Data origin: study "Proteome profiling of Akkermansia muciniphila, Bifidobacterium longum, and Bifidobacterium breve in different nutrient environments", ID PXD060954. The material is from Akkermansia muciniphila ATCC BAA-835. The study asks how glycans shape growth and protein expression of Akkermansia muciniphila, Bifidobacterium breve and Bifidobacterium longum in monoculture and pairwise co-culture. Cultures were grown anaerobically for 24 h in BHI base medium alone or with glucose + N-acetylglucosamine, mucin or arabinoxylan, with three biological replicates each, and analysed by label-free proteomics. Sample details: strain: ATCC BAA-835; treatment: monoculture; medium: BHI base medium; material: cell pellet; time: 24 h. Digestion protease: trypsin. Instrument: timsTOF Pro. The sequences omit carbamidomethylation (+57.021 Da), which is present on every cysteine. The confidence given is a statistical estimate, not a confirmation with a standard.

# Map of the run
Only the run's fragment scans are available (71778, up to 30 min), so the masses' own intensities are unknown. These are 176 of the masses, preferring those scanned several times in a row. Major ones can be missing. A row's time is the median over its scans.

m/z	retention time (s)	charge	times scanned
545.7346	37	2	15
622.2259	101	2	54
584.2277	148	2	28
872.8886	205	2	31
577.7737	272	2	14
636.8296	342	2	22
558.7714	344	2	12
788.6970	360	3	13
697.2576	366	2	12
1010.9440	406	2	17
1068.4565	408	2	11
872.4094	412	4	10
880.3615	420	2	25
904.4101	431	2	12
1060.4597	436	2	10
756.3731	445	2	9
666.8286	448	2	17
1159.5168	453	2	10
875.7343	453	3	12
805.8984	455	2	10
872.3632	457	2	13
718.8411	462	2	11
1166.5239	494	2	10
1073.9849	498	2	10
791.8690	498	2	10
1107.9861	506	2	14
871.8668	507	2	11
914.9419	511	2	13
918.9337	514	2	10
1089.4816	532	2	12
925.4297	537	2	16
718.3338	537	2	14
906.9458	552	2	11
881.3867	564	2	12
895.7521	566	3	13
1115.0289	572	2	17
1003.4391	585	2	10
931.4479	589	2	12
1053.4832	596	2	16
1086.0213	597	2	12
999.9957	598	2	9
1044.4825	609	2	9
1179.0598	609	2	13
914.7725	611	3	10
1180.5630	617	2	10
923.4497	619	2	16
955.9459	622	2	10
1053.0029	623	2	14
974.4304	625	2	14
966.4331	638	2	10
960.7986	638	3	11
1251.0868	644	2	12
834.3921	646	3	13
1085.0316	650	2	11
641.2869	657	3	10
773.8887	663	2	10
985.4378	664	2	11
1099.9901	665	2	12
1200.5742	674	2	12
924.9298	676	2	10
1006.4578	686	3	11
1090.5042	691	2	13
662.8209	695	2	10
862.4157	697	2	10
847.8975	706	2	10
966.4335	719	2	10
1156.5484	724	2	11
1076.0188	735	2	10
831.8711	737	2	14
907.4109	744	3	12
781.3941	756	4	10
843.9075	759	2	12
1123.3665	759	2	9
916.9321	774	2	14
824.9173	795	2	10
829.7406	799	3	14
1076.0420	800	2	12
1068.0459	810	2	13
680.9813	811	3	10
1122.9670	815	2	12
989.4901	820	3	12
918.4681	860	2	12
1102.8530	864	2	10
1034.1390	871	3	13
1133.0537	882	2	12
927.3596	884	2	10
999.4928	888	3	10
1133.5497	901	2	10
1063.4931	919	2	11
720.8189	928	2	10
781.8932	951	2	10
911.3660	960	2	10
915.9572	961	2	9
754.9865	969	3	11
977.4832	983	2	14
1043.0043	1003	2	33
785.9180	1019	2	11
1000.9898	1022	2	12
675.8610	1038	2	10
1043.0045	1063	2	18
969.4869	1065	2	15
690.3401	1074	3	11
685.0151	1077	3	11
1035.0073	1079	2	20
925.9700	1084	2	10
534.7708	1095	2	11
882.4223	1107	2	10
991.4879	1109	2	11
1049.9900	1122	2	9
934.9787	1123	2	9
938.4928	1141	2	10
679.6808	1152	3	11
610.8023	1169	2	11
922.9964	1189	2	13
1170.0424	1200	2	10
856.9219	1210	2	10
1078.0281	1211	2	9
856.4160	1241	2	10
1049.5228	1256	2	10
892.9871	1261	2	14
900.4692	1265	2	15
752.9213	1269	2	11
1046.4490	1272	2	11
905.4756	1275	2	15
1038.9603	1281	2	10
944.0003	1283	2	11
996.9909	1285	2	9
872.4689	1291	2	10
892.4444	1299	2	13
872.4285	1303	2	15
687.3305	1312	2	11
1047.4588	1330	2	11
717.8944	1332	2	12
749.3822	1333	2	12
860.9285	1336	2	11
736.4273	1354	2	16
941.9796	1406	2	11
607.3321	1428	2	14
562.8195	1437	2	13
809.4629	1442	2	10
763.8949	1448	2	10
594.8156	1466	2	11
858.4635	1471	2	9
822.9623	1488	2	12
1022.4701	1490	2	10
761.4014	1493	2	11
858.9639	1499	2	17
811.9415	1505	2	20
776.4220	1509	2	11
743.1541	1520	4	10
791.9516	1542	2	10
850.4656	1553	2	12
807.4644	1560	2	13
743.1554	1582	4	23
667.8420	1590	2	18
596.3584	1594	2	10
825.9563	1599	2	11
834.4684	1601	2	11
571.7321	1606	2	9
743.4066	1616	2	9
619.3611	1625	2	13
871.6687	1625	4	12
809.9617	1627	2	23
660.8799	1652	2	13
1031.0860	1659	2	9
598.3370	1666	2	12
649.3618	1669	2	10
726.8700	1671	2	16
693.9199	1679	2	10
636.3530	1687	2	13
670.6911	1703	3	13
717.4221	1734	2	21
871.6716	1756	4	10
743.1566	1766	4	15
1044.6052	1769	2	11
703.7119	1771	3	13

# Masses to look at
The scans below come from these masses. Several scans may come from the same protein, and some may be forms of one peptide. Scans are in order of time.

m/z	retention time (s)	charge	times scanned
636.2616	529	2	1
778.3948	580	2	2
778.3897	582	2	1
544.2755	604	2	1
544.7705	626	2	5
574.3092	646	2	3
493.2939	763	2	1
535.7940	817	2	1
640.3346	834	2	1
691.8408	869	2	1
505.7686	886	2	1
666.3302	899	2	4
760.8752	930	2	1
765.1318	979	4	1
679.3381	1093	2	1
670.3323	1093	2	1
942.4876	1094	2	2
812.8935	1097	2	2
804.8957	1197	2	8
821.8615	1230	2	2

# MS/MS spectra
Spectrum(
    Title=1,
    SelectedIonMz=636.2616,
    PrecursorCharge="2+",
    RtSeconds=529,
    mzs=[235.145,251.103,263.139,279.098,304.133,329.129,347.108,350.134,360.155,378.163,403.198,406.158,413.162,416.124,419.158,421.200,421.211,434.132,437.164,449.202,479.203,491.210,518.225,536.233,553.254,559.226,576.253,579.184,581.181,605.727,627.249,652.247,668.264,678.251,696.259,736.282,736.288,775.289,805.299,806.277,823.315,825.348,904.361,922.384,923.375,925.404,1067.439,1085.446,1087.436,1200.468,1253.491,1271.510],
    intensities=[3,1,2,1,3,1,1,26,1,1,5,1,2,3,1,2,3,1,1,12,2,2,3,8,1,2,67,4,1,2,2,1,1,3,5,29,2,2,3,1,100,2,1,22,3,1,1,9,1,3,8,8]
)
Best candidate: ADYVSCPSCGR
Assignment confidence: high
Could also be: none
Marked peaks: y(7) at 823.315; y(5) at 576.253; b(3) at 350.134; y(8) at 922.384; b(4) at 449.202; y(9) at 1085.446; precursor at 1271.510; b(5) at 536.233; b(6) at 696.259; b(6)-H2O at 678.251; b(5)-H2O at 518.225; y(10) at 1200.468; internal YV-CO at 235.145; y(7)-H2O at 805.299; precursor-H2O++ at 627.249; y(6) at 736.288; y(5)-NH3 at 559.226; y(4) at 479.203; internal YV at 263.139; a(6) at 668.264; y(9)-H2O at 1067.439; internal DYV at 378.163; internal DY at 279.098; internal DY-CO at 251.103

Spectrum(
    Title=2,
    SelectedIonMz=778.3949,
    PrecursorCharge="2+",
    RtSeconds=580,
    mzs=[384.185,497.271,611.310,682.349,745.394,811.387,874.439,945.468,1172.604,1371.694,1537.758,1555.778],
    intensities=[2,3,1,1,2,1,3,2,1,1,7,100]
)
Best candidate: PSAQLNAEQNQVTR
Assignment confidence: fairly high
Could also be: none
Marked peaks: precursor at 1555.778; y(7) at 874.439; b(5) at 497.271; y(6) at 745.394; y(8) at 945.468; b(4) at 384.185; y(12) at 1371.694; y(10) at 1172.604; b(7) at 682.349; b(8) at 811.387; b(6) at 611.310

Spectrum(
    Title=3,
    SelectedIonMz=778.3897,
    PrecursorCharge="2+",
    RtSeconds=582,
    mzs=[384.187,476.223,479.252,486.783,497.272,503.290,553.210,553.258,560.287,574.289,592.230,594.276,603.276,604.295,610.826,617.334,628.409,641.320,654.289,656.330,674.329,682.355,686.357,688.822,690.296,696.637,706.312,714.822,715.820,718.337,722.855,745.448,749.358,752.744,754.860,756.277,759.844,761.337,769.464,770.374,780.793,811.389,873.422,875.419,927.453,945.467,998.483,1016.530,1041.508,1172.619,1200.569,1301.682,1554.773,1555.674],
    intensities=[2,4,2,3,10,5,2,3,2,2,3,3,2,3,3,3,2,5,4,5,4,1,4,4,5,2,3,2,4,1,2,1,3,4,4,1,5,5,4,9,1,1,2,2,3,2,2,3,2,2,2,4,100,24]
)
The same precursor as scan 2 and at about the same time. Shared peaks include scan 2's b(4), b(5), b(7), b(8), y(8) and y(10).
Best candidate: PSAQLNAEQNQVTR
Assignment confidence: fairly high
Could also be: none
Marked peaks: b(5) at 497.272; y(4) at 503.290; y(12)++ at 686.357; y(8)-H2O at 927.453; y(5) at 617.334; b(4) at 384.187; b(5)-H2O at 479.252; y(8) at 945.467; y(9)-H2O at 1041.508; y(10) at 1172.619; b(7) at 682.355; b(8) at 811.389

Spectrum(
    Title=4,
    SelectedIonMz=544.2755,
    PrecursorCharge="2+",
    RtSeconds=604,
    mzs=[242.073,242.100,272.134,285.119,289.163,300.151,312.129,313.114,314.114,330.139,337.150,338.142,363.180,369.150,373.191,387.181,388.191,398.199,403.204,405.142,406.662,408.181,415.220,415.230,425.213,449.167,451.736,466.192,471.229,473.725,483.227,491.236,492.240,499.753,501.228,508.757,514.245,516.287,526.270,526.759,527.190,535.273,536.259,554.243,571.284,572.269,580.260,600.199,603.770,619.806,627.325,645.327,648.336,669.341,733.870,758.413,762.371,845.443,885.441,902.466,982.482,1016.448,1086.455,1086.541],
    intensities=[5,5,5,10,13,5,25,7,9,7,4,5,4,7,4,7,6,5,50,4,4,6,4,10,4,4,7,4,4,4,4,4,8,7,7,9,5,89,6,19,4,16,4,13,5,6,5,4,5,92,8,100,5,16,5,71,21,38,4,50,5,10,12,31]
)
Best candidate: ANGSLEINGGR
Assignment confidence: high
Could also be: none
Marked peaks: y(6) at 645.327; y(5) at 516.287; y(7) at 758.413; y(4) at 403.204; y(9) at 902.466; y(8) at 845.443; b(4)-H2O at 312.129; precursor-H2O++ at 535.273; y(3) at 289.163; y(10)++ at 508.757; y(6)-H2O at 627.325; b(4) at 330.139; b(4)-NH3 at 313.114; y(9)++ at 451.736; y(10)-H2O++ at 499.753; b(6) at 572.269; y(3)-NH3 at 272.134; b(5)-H2O at 425.213; y(9)-NH3 at 885.441

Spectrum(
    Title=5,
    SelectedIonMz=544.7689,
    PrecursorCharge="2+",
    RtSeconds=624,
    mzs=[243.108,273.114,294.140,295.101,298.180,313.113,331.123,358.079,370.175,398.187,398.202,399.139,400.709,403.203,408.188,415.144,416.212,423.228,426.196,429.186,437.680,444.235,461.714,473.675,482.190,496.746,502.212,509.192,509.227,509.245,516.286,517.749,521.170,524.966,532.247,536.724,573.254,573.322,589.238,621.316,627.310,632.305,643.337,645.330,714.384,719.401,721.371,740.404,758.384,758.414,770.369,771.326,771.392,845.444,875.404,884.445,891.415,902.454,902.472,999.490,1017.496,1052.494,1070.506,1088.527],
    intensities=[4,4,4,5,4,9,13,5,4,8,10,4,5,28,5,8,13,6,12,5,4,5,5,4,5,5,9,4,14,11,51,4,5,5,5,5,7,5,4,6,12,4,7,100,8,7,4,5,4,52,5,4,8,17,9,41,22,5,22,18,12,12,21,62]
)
Relative to scan 4, this peptide measures about 0.99 Da heavier. Recurring here: scan 4's y(4), y(5), y(6), y(7), y(8) and y(9). Shifted by that mass, divided by the ion's charge: scan 4's b(4) to 331.123, b(6) to 573.254, y(10)++ to 509.245.
Best candidate: AN[Deamidated]GSLEINGGR
Assignment confidence: high
Could also be: none
Marked peaks: y(6) at 645.330; precursor at 1088.527; y(7) at 758.414; y(5) at 516.286; y(9)-H2O at 884.445; y(4) at 403.203; y(9) at 902.472; y(10)-H2O at 999.490; y(8) at 845.444; b(4) at 331.123; y(6)-H2O at 627.310; y(10) at 1017.496; b(5)-H2O at 426.196; y(10)++ at 509.245; b(4)-H2O at 313.113; b(6) at 573.254; y(8)++ at 423.228; y(7)-H2O at 740.404

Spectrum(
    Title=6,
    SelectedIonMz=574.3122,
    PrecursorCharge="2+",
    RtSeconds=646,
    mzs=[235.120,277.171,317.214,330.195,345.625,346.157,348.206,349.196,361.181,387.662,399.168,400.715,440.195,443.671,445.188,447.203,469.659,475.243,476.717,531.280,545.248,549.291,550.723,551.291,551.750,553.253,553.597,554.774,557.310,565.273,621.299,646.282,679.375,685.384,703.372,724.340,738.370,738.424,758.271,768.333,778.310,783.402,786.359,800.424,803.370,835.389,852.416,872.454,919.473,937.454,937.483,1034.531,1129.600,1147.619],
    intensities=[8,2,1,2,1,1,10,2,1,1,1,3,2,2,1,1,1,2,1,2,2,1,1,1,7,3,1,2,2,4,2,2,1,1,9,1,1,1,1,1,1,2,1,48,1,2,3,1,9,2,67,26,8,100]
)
Best candidate: IPHPENALTR
Assignment confidence: high
Could also be: none
Marked peaks: precursor at 1147.619; y(8) at 937.483; y(7) at 800.424; y(9) at 1034.531; b(3) at 348.206; y(6) at 703.372; y(8)-H2O at 919.473; internal PH at 235.120; y(7)++ at 400.715; b(3)-H2O at 330.195; y(7)-NH3 at 783.402; b(8) at 872.454

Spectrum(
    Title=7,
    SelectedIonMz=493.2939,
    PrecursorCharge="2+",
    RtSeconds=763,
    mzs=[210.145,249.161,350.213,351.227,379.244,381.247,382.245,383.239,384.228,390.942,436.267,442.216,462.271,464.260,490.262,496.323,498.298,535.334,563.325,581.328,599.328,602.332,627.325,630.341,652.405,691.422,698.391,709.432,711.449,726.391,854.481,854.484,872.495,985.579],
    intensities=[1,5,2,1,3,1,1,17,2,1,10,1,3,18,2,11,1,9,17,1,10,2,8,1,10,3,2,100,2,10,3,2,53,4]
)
Best candidate: IYGGVLHVK
Assignment confidence: high
Could also be: none
Marked peaks: y(7) at 709.432; y(8) at 872.495; y(3) at 383.239; y(4) at 496.323; y(6) at 652.405; a(2) at 249.161; precursor at 985.579; a(5) at 462.271; b(5) at 490.262

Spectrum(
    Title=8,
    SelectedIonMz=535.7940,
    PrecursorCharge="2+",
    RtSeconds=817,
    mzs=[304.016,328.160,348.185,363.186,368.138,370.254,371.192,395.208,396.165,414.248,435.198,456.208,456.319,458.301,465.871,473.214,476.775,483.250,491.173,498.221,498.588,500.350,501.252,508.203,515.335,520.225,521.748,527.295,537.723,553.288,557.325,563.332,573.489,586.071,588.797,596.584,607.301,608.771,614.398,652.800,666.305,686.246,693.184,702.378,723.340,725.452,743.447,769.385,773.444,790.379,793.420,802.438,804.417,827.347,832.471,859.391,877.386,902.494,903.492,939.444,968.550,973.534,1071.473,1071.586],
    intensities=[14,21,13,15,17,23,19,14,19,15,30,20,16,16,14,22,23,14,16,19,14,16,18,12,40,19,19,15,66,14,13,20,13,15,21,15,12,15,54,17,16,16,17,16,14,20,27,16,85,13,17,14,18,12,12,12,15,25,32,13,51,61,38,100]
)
Best candidate: PAEGSELVIR
Assignment confidence: medium
Could also be: none
Marked peaks: y(7) at 773.444; y(9) at 973.534; y(8) at 902.494; y(4) at 500.350; b(7)-H2O at 666.305

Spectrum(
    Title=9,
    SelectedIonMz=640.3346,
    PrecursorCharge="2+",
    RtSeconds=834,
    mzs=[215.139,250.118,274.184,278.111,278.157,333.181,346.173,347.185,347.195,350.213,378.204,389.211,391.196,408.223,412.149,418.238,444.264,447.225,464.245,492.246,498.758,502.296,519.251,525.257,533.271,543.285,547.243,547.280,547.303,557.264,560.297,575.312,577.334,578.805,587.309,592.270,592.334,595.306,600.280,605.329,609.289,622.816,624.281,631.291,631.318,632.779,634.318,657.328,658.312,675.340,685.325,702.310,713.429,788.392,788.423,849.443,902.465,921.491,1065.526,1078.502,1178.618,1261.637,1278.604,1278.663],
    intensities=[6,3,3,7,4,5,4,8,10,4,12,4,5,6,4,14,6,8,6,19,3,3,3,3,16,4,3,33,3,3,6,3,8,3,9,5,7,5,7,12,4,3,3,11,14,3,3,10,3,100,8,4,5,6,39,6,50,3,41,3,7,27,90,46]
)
Best candidate: TLYNIQEATAR
Assignment confidence: high
Could also be: none
Marked peaks: y(6) at 675.340; y(8) at 902.465; y(9) at 1065.526; y(7) at 788.423; y(5) at 547.280; b(4) at 492.246; y(9)++ at 533.271; y(4) at 418.238; precursor-H2O++ at 631.318; b(5) at 605.329; b(3) at 378.204; y(6)-H2O at 657.328; b(5)-H2O at 587.309; a(5) at 577.334; internal YN at 278.111; y(10) at 1178.618; b(2) at 215.139; internal LYN at 391.196; a(3) at 350.213; y(6)-NH3 at 658.312; internal YN-CO at 250.118

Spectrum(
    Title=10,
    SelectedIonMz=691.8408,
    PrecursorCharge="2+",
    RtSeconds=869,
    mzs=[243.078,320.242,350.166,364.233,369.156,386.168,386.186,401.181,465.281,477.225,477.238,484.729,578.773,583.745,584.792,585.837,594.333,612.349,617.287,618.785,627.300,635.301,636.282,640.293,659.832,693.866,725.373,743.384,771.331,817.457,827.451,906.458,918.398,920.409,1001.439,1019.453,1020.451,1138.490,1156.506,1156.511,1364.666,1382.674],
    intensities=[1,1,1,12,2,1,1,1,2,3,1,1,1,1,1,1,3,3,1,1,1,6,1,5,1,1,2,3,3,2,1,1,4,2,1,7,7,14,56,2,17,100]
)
Best candidate: LLHTFMYGGSEK
Assignment confidence: high
Could also be: none
Marked peaks: precursor at 1382.674; y(10)-H2O at 1138.490; b(3) at 364.233; y(9) isotope at 1020.451; y(9) at 1019.453; y(11)++ at 635.301; y(6) at 640.293; y(8) at 918.398; y(5) at 477.225; y(7) at 771.331; b(5) at 612.349; b(6) at 743.384; b(5)-H2O at 594.333; b(4) at 465.281; y(10) at 1156.511; b(6)-H2O at 725.373; b(11)++ at 618.785; b(7) at 906.458; y(7)++ at 386.168; y(9)-H2O at 1001.439

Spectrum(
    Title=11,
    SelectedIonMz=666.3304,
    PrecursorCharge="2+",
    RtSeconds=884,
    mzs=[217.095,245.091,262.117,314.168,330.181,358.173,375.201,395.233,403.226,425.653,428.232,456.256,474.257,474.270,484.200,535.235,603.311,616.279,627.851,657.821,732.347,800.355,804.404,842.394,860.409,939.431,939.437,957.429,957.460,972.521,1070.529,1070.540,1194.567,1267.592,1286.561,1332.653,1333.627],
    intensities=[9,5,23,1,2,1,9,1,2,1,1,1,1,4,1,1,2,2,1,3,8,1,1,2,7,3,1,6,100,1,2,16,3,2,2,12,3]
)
Best candidate: FNIPQEEAVER
Assignment confidence: high
Could also be: none
Marked peaks: y(8) at 957.460; b(2) at 262.117; y(9) at 1070.540; b(3) at 375.201; y(6) at 732.347; y(7) at 860.409; b(2)-NH3 at 245.091; y(4) at 474.270; precursor-NH3++ at 657.821; y(3) at 403.226; y(7)-H2O at 842.394; y(5) at 603.311; internal PQEE at 484.200; y(8)-H2O at 939.437; b(3)-NH3 at 358.173; y(4)-H2O at 456.256

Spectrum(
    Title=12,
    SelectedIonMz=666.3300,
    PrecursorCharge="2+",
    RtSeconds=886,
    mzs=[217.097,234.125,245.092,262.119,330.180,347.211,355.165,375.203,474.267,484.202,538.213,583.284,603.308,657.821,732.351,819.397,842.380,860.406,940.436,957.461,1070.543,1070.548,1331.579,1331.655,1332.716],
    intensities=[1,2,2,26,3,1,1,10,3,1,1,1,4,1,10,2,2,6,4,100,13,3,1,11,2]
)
The same precursor as scan 11 and at about the same time. Shared peaks include that scan's b(2), b(3), y(4), y(5), y(6), y(7), y(8) and y(9).
Best candidate: FNIPQEEAVER
Assignment confidence: high
Could also be: none
Marked peaks: y(8) at 957.461; b(2) at 262.119; precursor at 1331.655; b(3) at 375.203; y(6) at 732.351; y(7) at 860.406; y(5) at 603.308; y(8)-NH3 at 940.436; y(4) at 474.267; y(9) at 1070.548; a(2) at 234.125; b(2)-NH3 at 245.092; precursor-NH3++ at 657.821; a(3) at 347.211; b(5)-NH3 at 583.284; internal PQEE at 484.202

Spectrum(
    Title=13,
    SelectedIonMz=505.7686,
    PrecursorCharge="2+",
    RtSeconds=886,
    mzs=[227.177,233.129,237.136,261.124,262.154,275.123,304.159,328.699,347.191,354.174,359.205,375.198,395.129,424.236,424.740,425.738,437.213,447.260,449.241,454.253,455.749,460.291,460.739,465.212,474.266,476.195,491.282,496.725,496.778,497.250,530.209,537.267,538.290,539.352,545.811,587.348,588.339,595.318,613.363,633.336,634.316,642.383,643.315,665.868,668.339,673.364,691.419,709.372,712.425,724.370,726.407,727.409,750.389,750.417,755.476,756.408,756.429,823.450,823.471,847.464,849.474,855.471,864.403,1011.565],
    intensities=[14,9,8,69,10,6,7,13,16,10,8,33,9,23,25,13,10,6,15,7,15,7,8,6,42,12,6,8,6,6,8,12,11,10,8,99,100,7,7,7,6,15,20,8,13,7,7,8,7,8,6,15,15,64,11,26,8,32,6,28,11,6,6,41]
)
Best candidate: YPYLVAER
Assignment confidence: high
Could also be: none
Marked peaks: y(5) at 587.348; b(2) at 261.124; y(6) at 750.417; y(4) at 474.266; y(3) at 375.198; y(7) at 847.464; y(7)++ isotope at 424.740; y(7)++ at 424.236; b(4) at 537.267; a(2) at 233.129; y(2) at 304.159; internal YLVA at 447.260; precursor-NH3++ at 497.250

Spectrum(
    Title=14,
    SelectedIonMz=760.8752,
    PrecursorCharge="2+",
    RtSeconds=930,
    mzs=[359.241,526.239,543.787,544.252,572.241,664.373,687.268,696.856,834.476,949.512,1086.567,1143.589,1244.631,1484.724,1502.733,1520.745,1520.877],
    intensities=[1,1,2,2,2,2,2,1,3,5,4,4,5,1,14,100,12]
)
Best candidate: EFTGHDGLAYAALR
Assignment confidence: high
Could also be: none
Marked peaks: precursor at 1520.745; y(12) at 1244.631; y(9) at 949.512; y(10) at 1086.567; y(11) at 1143.589; y(8) at 834.476; b(5) at 572.241; y(6) at 664.373; b(6) at 687.268; y(10)++ at 543.787; a(5) at 544.252; y(3) at 359.241

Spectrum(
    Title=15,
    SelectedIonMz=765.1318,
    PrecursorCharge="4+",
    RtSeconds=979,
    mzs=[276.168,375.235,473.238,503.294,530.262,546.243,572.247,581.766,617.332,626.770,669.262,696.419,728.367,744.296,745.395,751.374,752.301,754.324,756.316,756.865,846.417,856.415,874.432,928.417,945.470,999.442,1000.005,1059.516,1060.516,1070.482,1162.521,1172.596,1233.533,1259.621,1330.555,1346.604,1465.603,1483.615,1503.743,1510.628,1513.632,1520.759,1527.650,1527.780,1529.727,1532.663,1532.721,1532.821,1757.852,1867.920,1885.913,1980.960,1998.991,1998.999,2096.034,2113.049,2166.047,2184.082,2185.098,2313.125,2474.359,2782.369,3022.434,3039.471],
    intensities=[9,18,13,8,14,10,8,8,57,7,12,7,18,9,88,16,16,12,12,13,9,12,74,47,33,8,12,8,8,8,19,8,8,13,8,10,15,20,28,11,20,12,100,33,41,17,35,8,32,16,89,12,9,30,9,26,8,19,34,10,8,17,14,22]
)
Relative to scan 2, this peptide measures about 1501.72 Da heavier. The peaks in common include that scan's y(6), y(7), y(8) and y(10). Moved by the same mass: scan 2's b(4) to 1885.913 (b(18) here), b(5) to 1998.999 (b(19) here), b(6) to 2113.049 (b(20) here), b(7) to 2184.082 (b(21) here), b(8) to 2313.125 (b(22) here).
Best candidate: EFTGHDGLAYAALRPSAQLNAEQNQVTR
Assignment confidence: high
Could also be: none
Marked peaks: b(18) at 1885.913; y(6) at 745.395; y(7) at 874.432; y(5) at 617.332; b(9) at 928.417; b(21) isotope at 2185.098; y(8) at 945.470; b(17) at 1757.852; b(19) at 1998.999; b(20) at 2113.049; b(21) at 2184.082; b(11) at 1162.521; y(6)-NH3 at 728.367; y(3) at 375.235; b(26) at 2782.369; b(18)-H2O at 1867.920; y(9)++ at 530.262; y(8)++ at 473.238; b(6)-H2O at 669.262; b(19)++ at 1000.005; y(7)-H2O at 856.415; b(22) at 2313.125; b(10)++ at 546.243; y(2) at 276.168; b(20)-NH3 at 2096.034; b(7) at 744.296; y(10) at 1172.596; y(9) isotope at 1060.516; b(5) at 572.247; y(4) at 503.294; y(9) at 1059.516; b(11)++ at 581.766; b(21)-H2O at 2166.047

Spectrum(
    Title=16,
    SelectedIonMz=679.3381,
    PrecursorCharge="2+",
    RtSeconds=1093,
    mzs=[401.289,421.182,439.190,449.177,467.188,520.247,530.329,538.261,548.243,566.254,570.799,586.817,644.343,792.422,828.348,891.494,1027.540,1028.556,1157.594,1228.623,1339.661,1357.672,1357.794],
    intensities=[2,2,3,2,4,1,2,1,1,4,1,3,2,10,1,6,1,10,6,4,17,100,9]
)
Best candidate: EAEHVFDELLR
Assignment confidence: high
Could also be: none
Marked peaks: precursor at 1357.672; y(8) at 1028.556; y(6) at 792.422; y(7) at 891.494; y(9) at 1157.594; b(4) at 467.188; y(10) at 1228.623; b(5) at 566.254; a(4) at 439.190; b(4)-H2O at 449.177; y(3) at 401.289; y(4) at 530.329; a(5) at 538.261; b(7) at 828.348; b(5)-H2O at 548.243

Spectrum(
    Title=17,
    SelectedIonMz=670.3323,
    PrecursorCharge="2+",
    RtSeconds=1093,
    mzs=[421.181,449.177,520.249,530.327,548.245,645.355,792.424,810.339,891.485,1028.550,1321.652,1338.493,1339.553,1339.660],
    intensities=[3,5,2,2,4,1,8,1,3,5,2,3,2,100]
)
Against scan 16, the neutral mass is about 18.01 Da lighter. Shared peaks include scan 16's y(4), y(6), y(7) and y(8). Shifted by that mass: that scan's b(4) to 449.177, b(5) to 548.245, b(7) to 810.339.
Best candidate: [Glu->pyro-Glu]-EAEHVFDELLR
Assignment confidence: medium
Could also be: none
Marked peaks: precursor at 1339.660; y(6) at 792.424; y(8) at 1028.550; b(4) at 449.177; b(5) at 548.245; a(4) at 421.181; y(7) at 891.485; a(5) at 520.249; y(4) at 530.327; y(5) at 645.355; b(7) at 810.339

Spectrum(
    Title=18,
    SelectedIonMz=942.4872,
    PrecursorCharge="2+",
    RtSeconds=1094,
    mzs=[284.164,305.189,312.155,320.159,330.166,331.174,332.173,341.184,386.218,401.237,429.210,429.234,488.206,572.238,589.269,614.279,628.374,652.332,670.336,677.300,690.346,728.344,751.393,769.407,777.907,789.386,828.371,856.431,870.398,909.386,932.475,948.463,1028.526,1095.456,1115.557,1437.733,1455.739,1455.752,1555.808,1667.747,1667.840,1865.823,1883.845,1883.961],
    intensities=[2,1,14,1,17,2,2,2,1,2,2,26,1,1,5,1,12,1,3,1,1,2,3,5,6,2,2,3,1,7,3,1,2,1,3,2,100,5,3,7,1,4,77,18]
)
Best candidate: DTLVPGSVSGEDVPLTAAR
Assignment confidence: fairly high
Could also be: none
Marked peaks: y(15) at 1455.739; b(4) at 429.234; precursor at 1883.961; b(3) at 330.166; b(3)-H2O at 312.155; y(6) at 628.374; y(16)++ at 777.907; b(8) at 769.407; b(8)-H2O at 751.393; y(11) at 1115.557; b(7) at 670.336; b(9) at 856.431; a(4) at 401.237; y(15)-H2O at 1437.733; y(10) at 1028.526; b(7)-H2O at 652.332

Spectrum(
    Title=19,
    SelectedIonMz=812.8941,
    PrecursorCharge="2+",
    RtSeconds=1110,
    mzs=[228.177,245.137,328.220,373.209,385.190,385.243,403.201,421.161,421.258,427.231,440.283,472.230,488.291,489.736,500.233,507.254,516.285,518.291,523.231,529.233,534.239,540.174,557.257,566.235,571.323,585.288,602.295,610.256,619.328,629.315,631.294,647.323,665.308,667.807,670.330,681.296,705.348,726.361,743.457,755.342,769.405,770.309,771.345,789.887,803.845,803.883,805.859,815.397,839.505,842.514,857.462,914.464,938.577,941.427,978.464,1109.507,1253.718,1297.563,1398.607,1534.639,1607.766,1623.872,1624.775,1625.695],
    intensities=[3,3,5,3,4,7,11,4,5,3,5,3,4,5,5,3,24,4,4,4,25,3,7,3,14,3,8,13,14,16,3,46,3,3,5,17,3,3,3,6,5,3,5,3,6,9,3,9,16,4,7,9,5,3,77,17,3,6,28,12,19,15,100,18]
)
Best candidate: ILTGMMPLSASSM[Oxidation]NR
Assignment confidence: high
Could also be: none
Marked peaks: precursor at 1624.775; y(9) at 978.464; b(6) at 647.323; y(13) at 1398.607; b(5) at 516.285; y(6) at 681.296; y(10) at 1109.507; b(6)-H2O at 629.315; a(6) at 619.328; y(5) at 610.256; internal LTGM at 403.201; precursor-H2O++ at 803.883; y(9)-CH4SO at 914.464; b(4) at 385.243; b(8) at 857.462; y(12) at 1297.563; y(9)++ at 489.736; b(3) at 328.220; a(5) at 488.291; y(4) at 523.231; b(7)-H2O at 726.361

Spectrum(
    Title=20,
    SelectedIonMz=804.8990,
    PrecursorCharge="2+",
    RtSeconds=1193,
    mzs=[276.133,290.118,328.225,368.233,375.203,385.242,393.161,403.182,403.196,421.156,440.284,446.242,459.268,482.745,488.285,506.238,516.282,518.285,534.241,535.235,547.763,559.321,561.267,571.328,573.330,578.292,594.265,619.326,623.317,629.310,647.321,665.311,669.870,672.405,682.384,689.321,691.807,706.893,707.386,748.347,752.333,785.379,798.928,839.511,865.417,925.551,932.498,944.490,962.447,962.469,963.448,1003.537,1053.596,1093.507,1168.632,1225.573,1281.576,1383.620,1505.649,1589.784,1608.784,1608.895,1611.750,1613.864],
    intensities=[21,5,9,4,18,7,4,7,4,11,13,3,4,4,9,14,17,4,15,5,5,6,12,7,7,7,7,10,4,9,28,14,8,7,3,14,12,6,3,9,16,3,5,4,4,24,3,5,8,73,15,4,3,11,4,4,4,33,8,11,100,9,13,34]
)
Against scan 19, this peptide measures about 15.99 Da lighter. Recurring here: scan 19's b(3), b(4), b(5) and b(6). Shifted by that mass: scan 19's y(5) to 594.265, y(9) to 962.469, y(10) to 1093.507, y(12) to 1281.576.
Best candidate: ILTGMMPLSASSMNR
Assignment confidence: high
Could also be: none
Marked peaks: precursor at 1608.784; y(9) at 962.469; b(6) at 647.321; b(5) at 516.282; y(7) at 752.333; y(13)++ at 691.807; internal TGMM at 421.156; y(10) at 1093.507; a(6) at 619.326; a(5) at 488.285; b(6)-H2O at 629.310; b(3) at 328.225; y(14)++ at 748.347; y(5) at 594.265; b(4) at 385.242; b(9) at 944.490; y(8) at 865.417; y(12) at 1281.576

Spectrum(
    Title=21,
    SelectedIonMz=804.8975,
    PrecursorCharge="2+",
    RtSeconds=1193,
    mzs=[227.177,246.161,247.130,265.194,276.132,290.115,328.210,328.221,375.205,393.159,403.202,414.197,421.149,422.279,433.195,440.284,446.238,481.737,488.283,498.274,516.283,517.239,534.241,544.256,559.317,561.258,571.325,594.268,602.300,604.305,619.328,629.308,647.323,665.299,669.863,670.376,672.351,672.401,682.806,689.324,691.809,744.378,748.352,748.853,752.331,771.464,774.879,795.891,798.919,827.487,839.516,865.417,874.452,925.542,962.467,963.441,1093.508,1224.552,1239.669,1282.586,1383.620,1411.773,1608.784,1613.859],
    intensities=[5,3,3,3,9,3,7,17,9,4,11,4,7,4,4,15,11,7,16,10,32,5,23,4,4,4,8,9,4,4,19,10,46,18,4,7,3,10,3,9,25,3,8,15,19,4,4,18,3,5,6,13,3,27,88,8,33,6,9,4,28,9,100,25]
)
Same precursor as scan 20 and at about the same time. The peaks in common include that scan's b(6), y(5), y(7), y(8), y(9), y(10), y(13)++ and y(14)++.
Best candidate: ILTGMMPLSASSMNR
Assignment confidence: high
Could also be: none
Marked peaks: precursor at 1608.784; y(9) at 962.467; b(6) at 647.323; y(10) at 1093.508; b(5) at 516.283; y(13)++ at 691.809; a(6) at 619.328; y(7) at 752.331; precursor-H2O++ at 795.891; y(6) at 665.299; b(3) at 328.221; y(8) at 865.417; internal LTGM at 403.202; b(6)-H2O at 629.308; b(5)-H2O at 498.274; y(5) at 594.268; y(14)++ at 748.352; y(9)++ at 481.737; y(11) at 1224.552; b(2) at 227.177; internal TGM at 290.115; y(13)-H2O++ at 682.806; b(7) at 744.378

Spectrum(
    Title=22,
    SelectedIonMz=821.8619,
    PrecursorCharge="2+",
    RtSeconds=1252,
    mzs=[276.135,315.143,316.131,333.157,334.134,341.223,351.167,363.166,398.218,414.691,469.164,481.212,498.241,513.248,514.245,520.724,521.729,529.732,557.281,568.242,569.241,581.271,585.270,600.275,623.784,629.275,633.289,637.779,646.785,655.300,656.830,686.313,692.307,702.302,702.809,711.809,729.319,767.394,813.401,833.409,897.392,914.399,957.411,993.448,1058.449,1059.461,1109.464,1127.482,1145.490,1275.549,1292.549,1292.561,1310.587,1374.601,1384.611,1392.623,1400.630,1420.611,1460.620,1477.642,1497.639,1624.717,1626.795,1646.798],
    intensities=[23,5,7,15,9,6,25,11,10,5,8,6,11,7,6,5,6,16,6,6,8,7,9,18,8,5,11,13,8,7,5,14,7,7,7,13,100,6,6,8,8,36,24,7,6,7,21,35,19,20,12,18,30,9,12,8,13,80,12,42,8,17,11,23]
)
Best candidate: LFHDSEPMTSFQGF
Assignment confidence: high
Could also be: none
Marked peaks: b(6) at 729.319; b(12) at 1420.611; b(13) at 1477.642; y(8) at 914.399; b(10)-H2O at 1127.482; y(3) at 351.167; b(8) at 957.411; internal FQ at 276.135; b(10) at 1145.490; b(11) at 1292.561; b(5) at 600.275; b(9)++ at 529.732; y(3)-H2O at 333.157; y(6) at 686.313; b(11)-H2O++ at 637.779; b(13)-NH3 at 1460.620; y(4) at 498.241; internal SFQ at 363.166; b(3) at 398.218; y(3)-NH3 at 334.134; y(5) at 585.270; y(8)-NH3 at 897.392; b(11)++ at 646.785; internal HDSE at 469.164; a(12) at 1392.623; b(12)-NH3++ isotope at 702.809; internal PMTSFQ at 692.307; b(4) at 513.248; b(12)-NH3++ at 702.302; b(9) isotope at 1059.461; y(4)-NH3 at 481.212; b(9) at 1058.449; y(5)-NH3 at 568.242; b(9)-H2O++ at 520.724

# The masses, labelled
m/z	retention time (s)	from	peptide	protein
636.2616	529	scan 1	ADYVSCPSCGR	ispG
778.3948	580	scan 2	PSAQLNAEQNQVTR	Uncharacterized protein (B2UPR4)
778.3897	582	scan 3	PSAQLNAEQNQVTR	Uncharacterized protein (B2UPR4)
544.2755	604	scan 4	ANGSLEINGGR	Uncharacterized protein (B2UPR4)
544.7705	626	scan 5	AN[Deamidated]GSLEINGGR	Uncharacterized protein (B2UPR4)
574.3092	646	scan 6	IPHPENALTR	Uncharacterized protein (B2UPR4)
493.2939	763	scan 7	IYGGVLHVK	Uncharacterized protein (B2UPR4)
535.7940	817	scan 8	PAEGSELVIR (uncertain)	Uncharacterized protein (B2UPR4), if the peptide is right
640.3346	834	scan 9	TLYNIQEATAR	ispG
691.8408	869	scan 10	LLHTFMYGGSEK	Uncharacterized protein (B2UPR4)
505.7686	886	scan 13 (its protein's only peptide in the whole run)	YPYLVAER	GCN5-related N-acetyltransferase (B2UNN2) (rests on one peptide)
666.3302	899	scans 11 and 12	FNIPQEEAVER	ispG
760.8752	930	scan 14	EFTGHDGLAYAALR	Uncharacterized protein (B2UPR4)
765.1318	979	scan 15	EFTGHDGLAYAALRPSAQLNAEQNQVTR	Uncharacterized protein (B2UPR4)
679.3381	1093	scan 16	EAEHVFDELLR	Uncharacterized protein (B2UPR4)
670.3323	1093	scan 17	[Glu->pyro-Glu]-EAEHVFDELLR (uncertain)	Uncharacterized protein (B2UPR4), if the peptide is right
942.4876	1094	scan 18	DTLVPGSVSGEDVPLTAAR	ispG
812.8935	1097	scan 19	ILTGMMPLSASSM[Oxidation]NR	Uncharacterized protein (B2UPR4)
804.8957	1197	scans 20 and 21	ILTGMMPLSASSMNR	Uncharacterized protein (B2UPR4)
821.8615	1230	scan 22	LFHDSEPMTSFQGF	Uncharacterized protein (B2UPR4)

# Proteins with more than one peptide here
- Scans 1, 9, 11, 12 and 18: 4 peptides of 4-hydroxy-3-methylbut-2-en-1-yl diphosphate synthase (flavodoxin) (ispG, B2UKT9). These scans cover residues 426-444, 487-508 and 560-570 of its 585 residues.
- Scans 2, 3, 4, 5, 6, 7, 10, 14, 15, 16, 19, 20, 21 and 22: 10 peptides of Uncharacterized protein (Amuc_2133, B2UPR4). These scans cover residues 8-22, 104-114, 173-181, 229-238, 241-251, 255-268 and 272-311 of its 315 residues. Scans 8 and 17 may belong here too.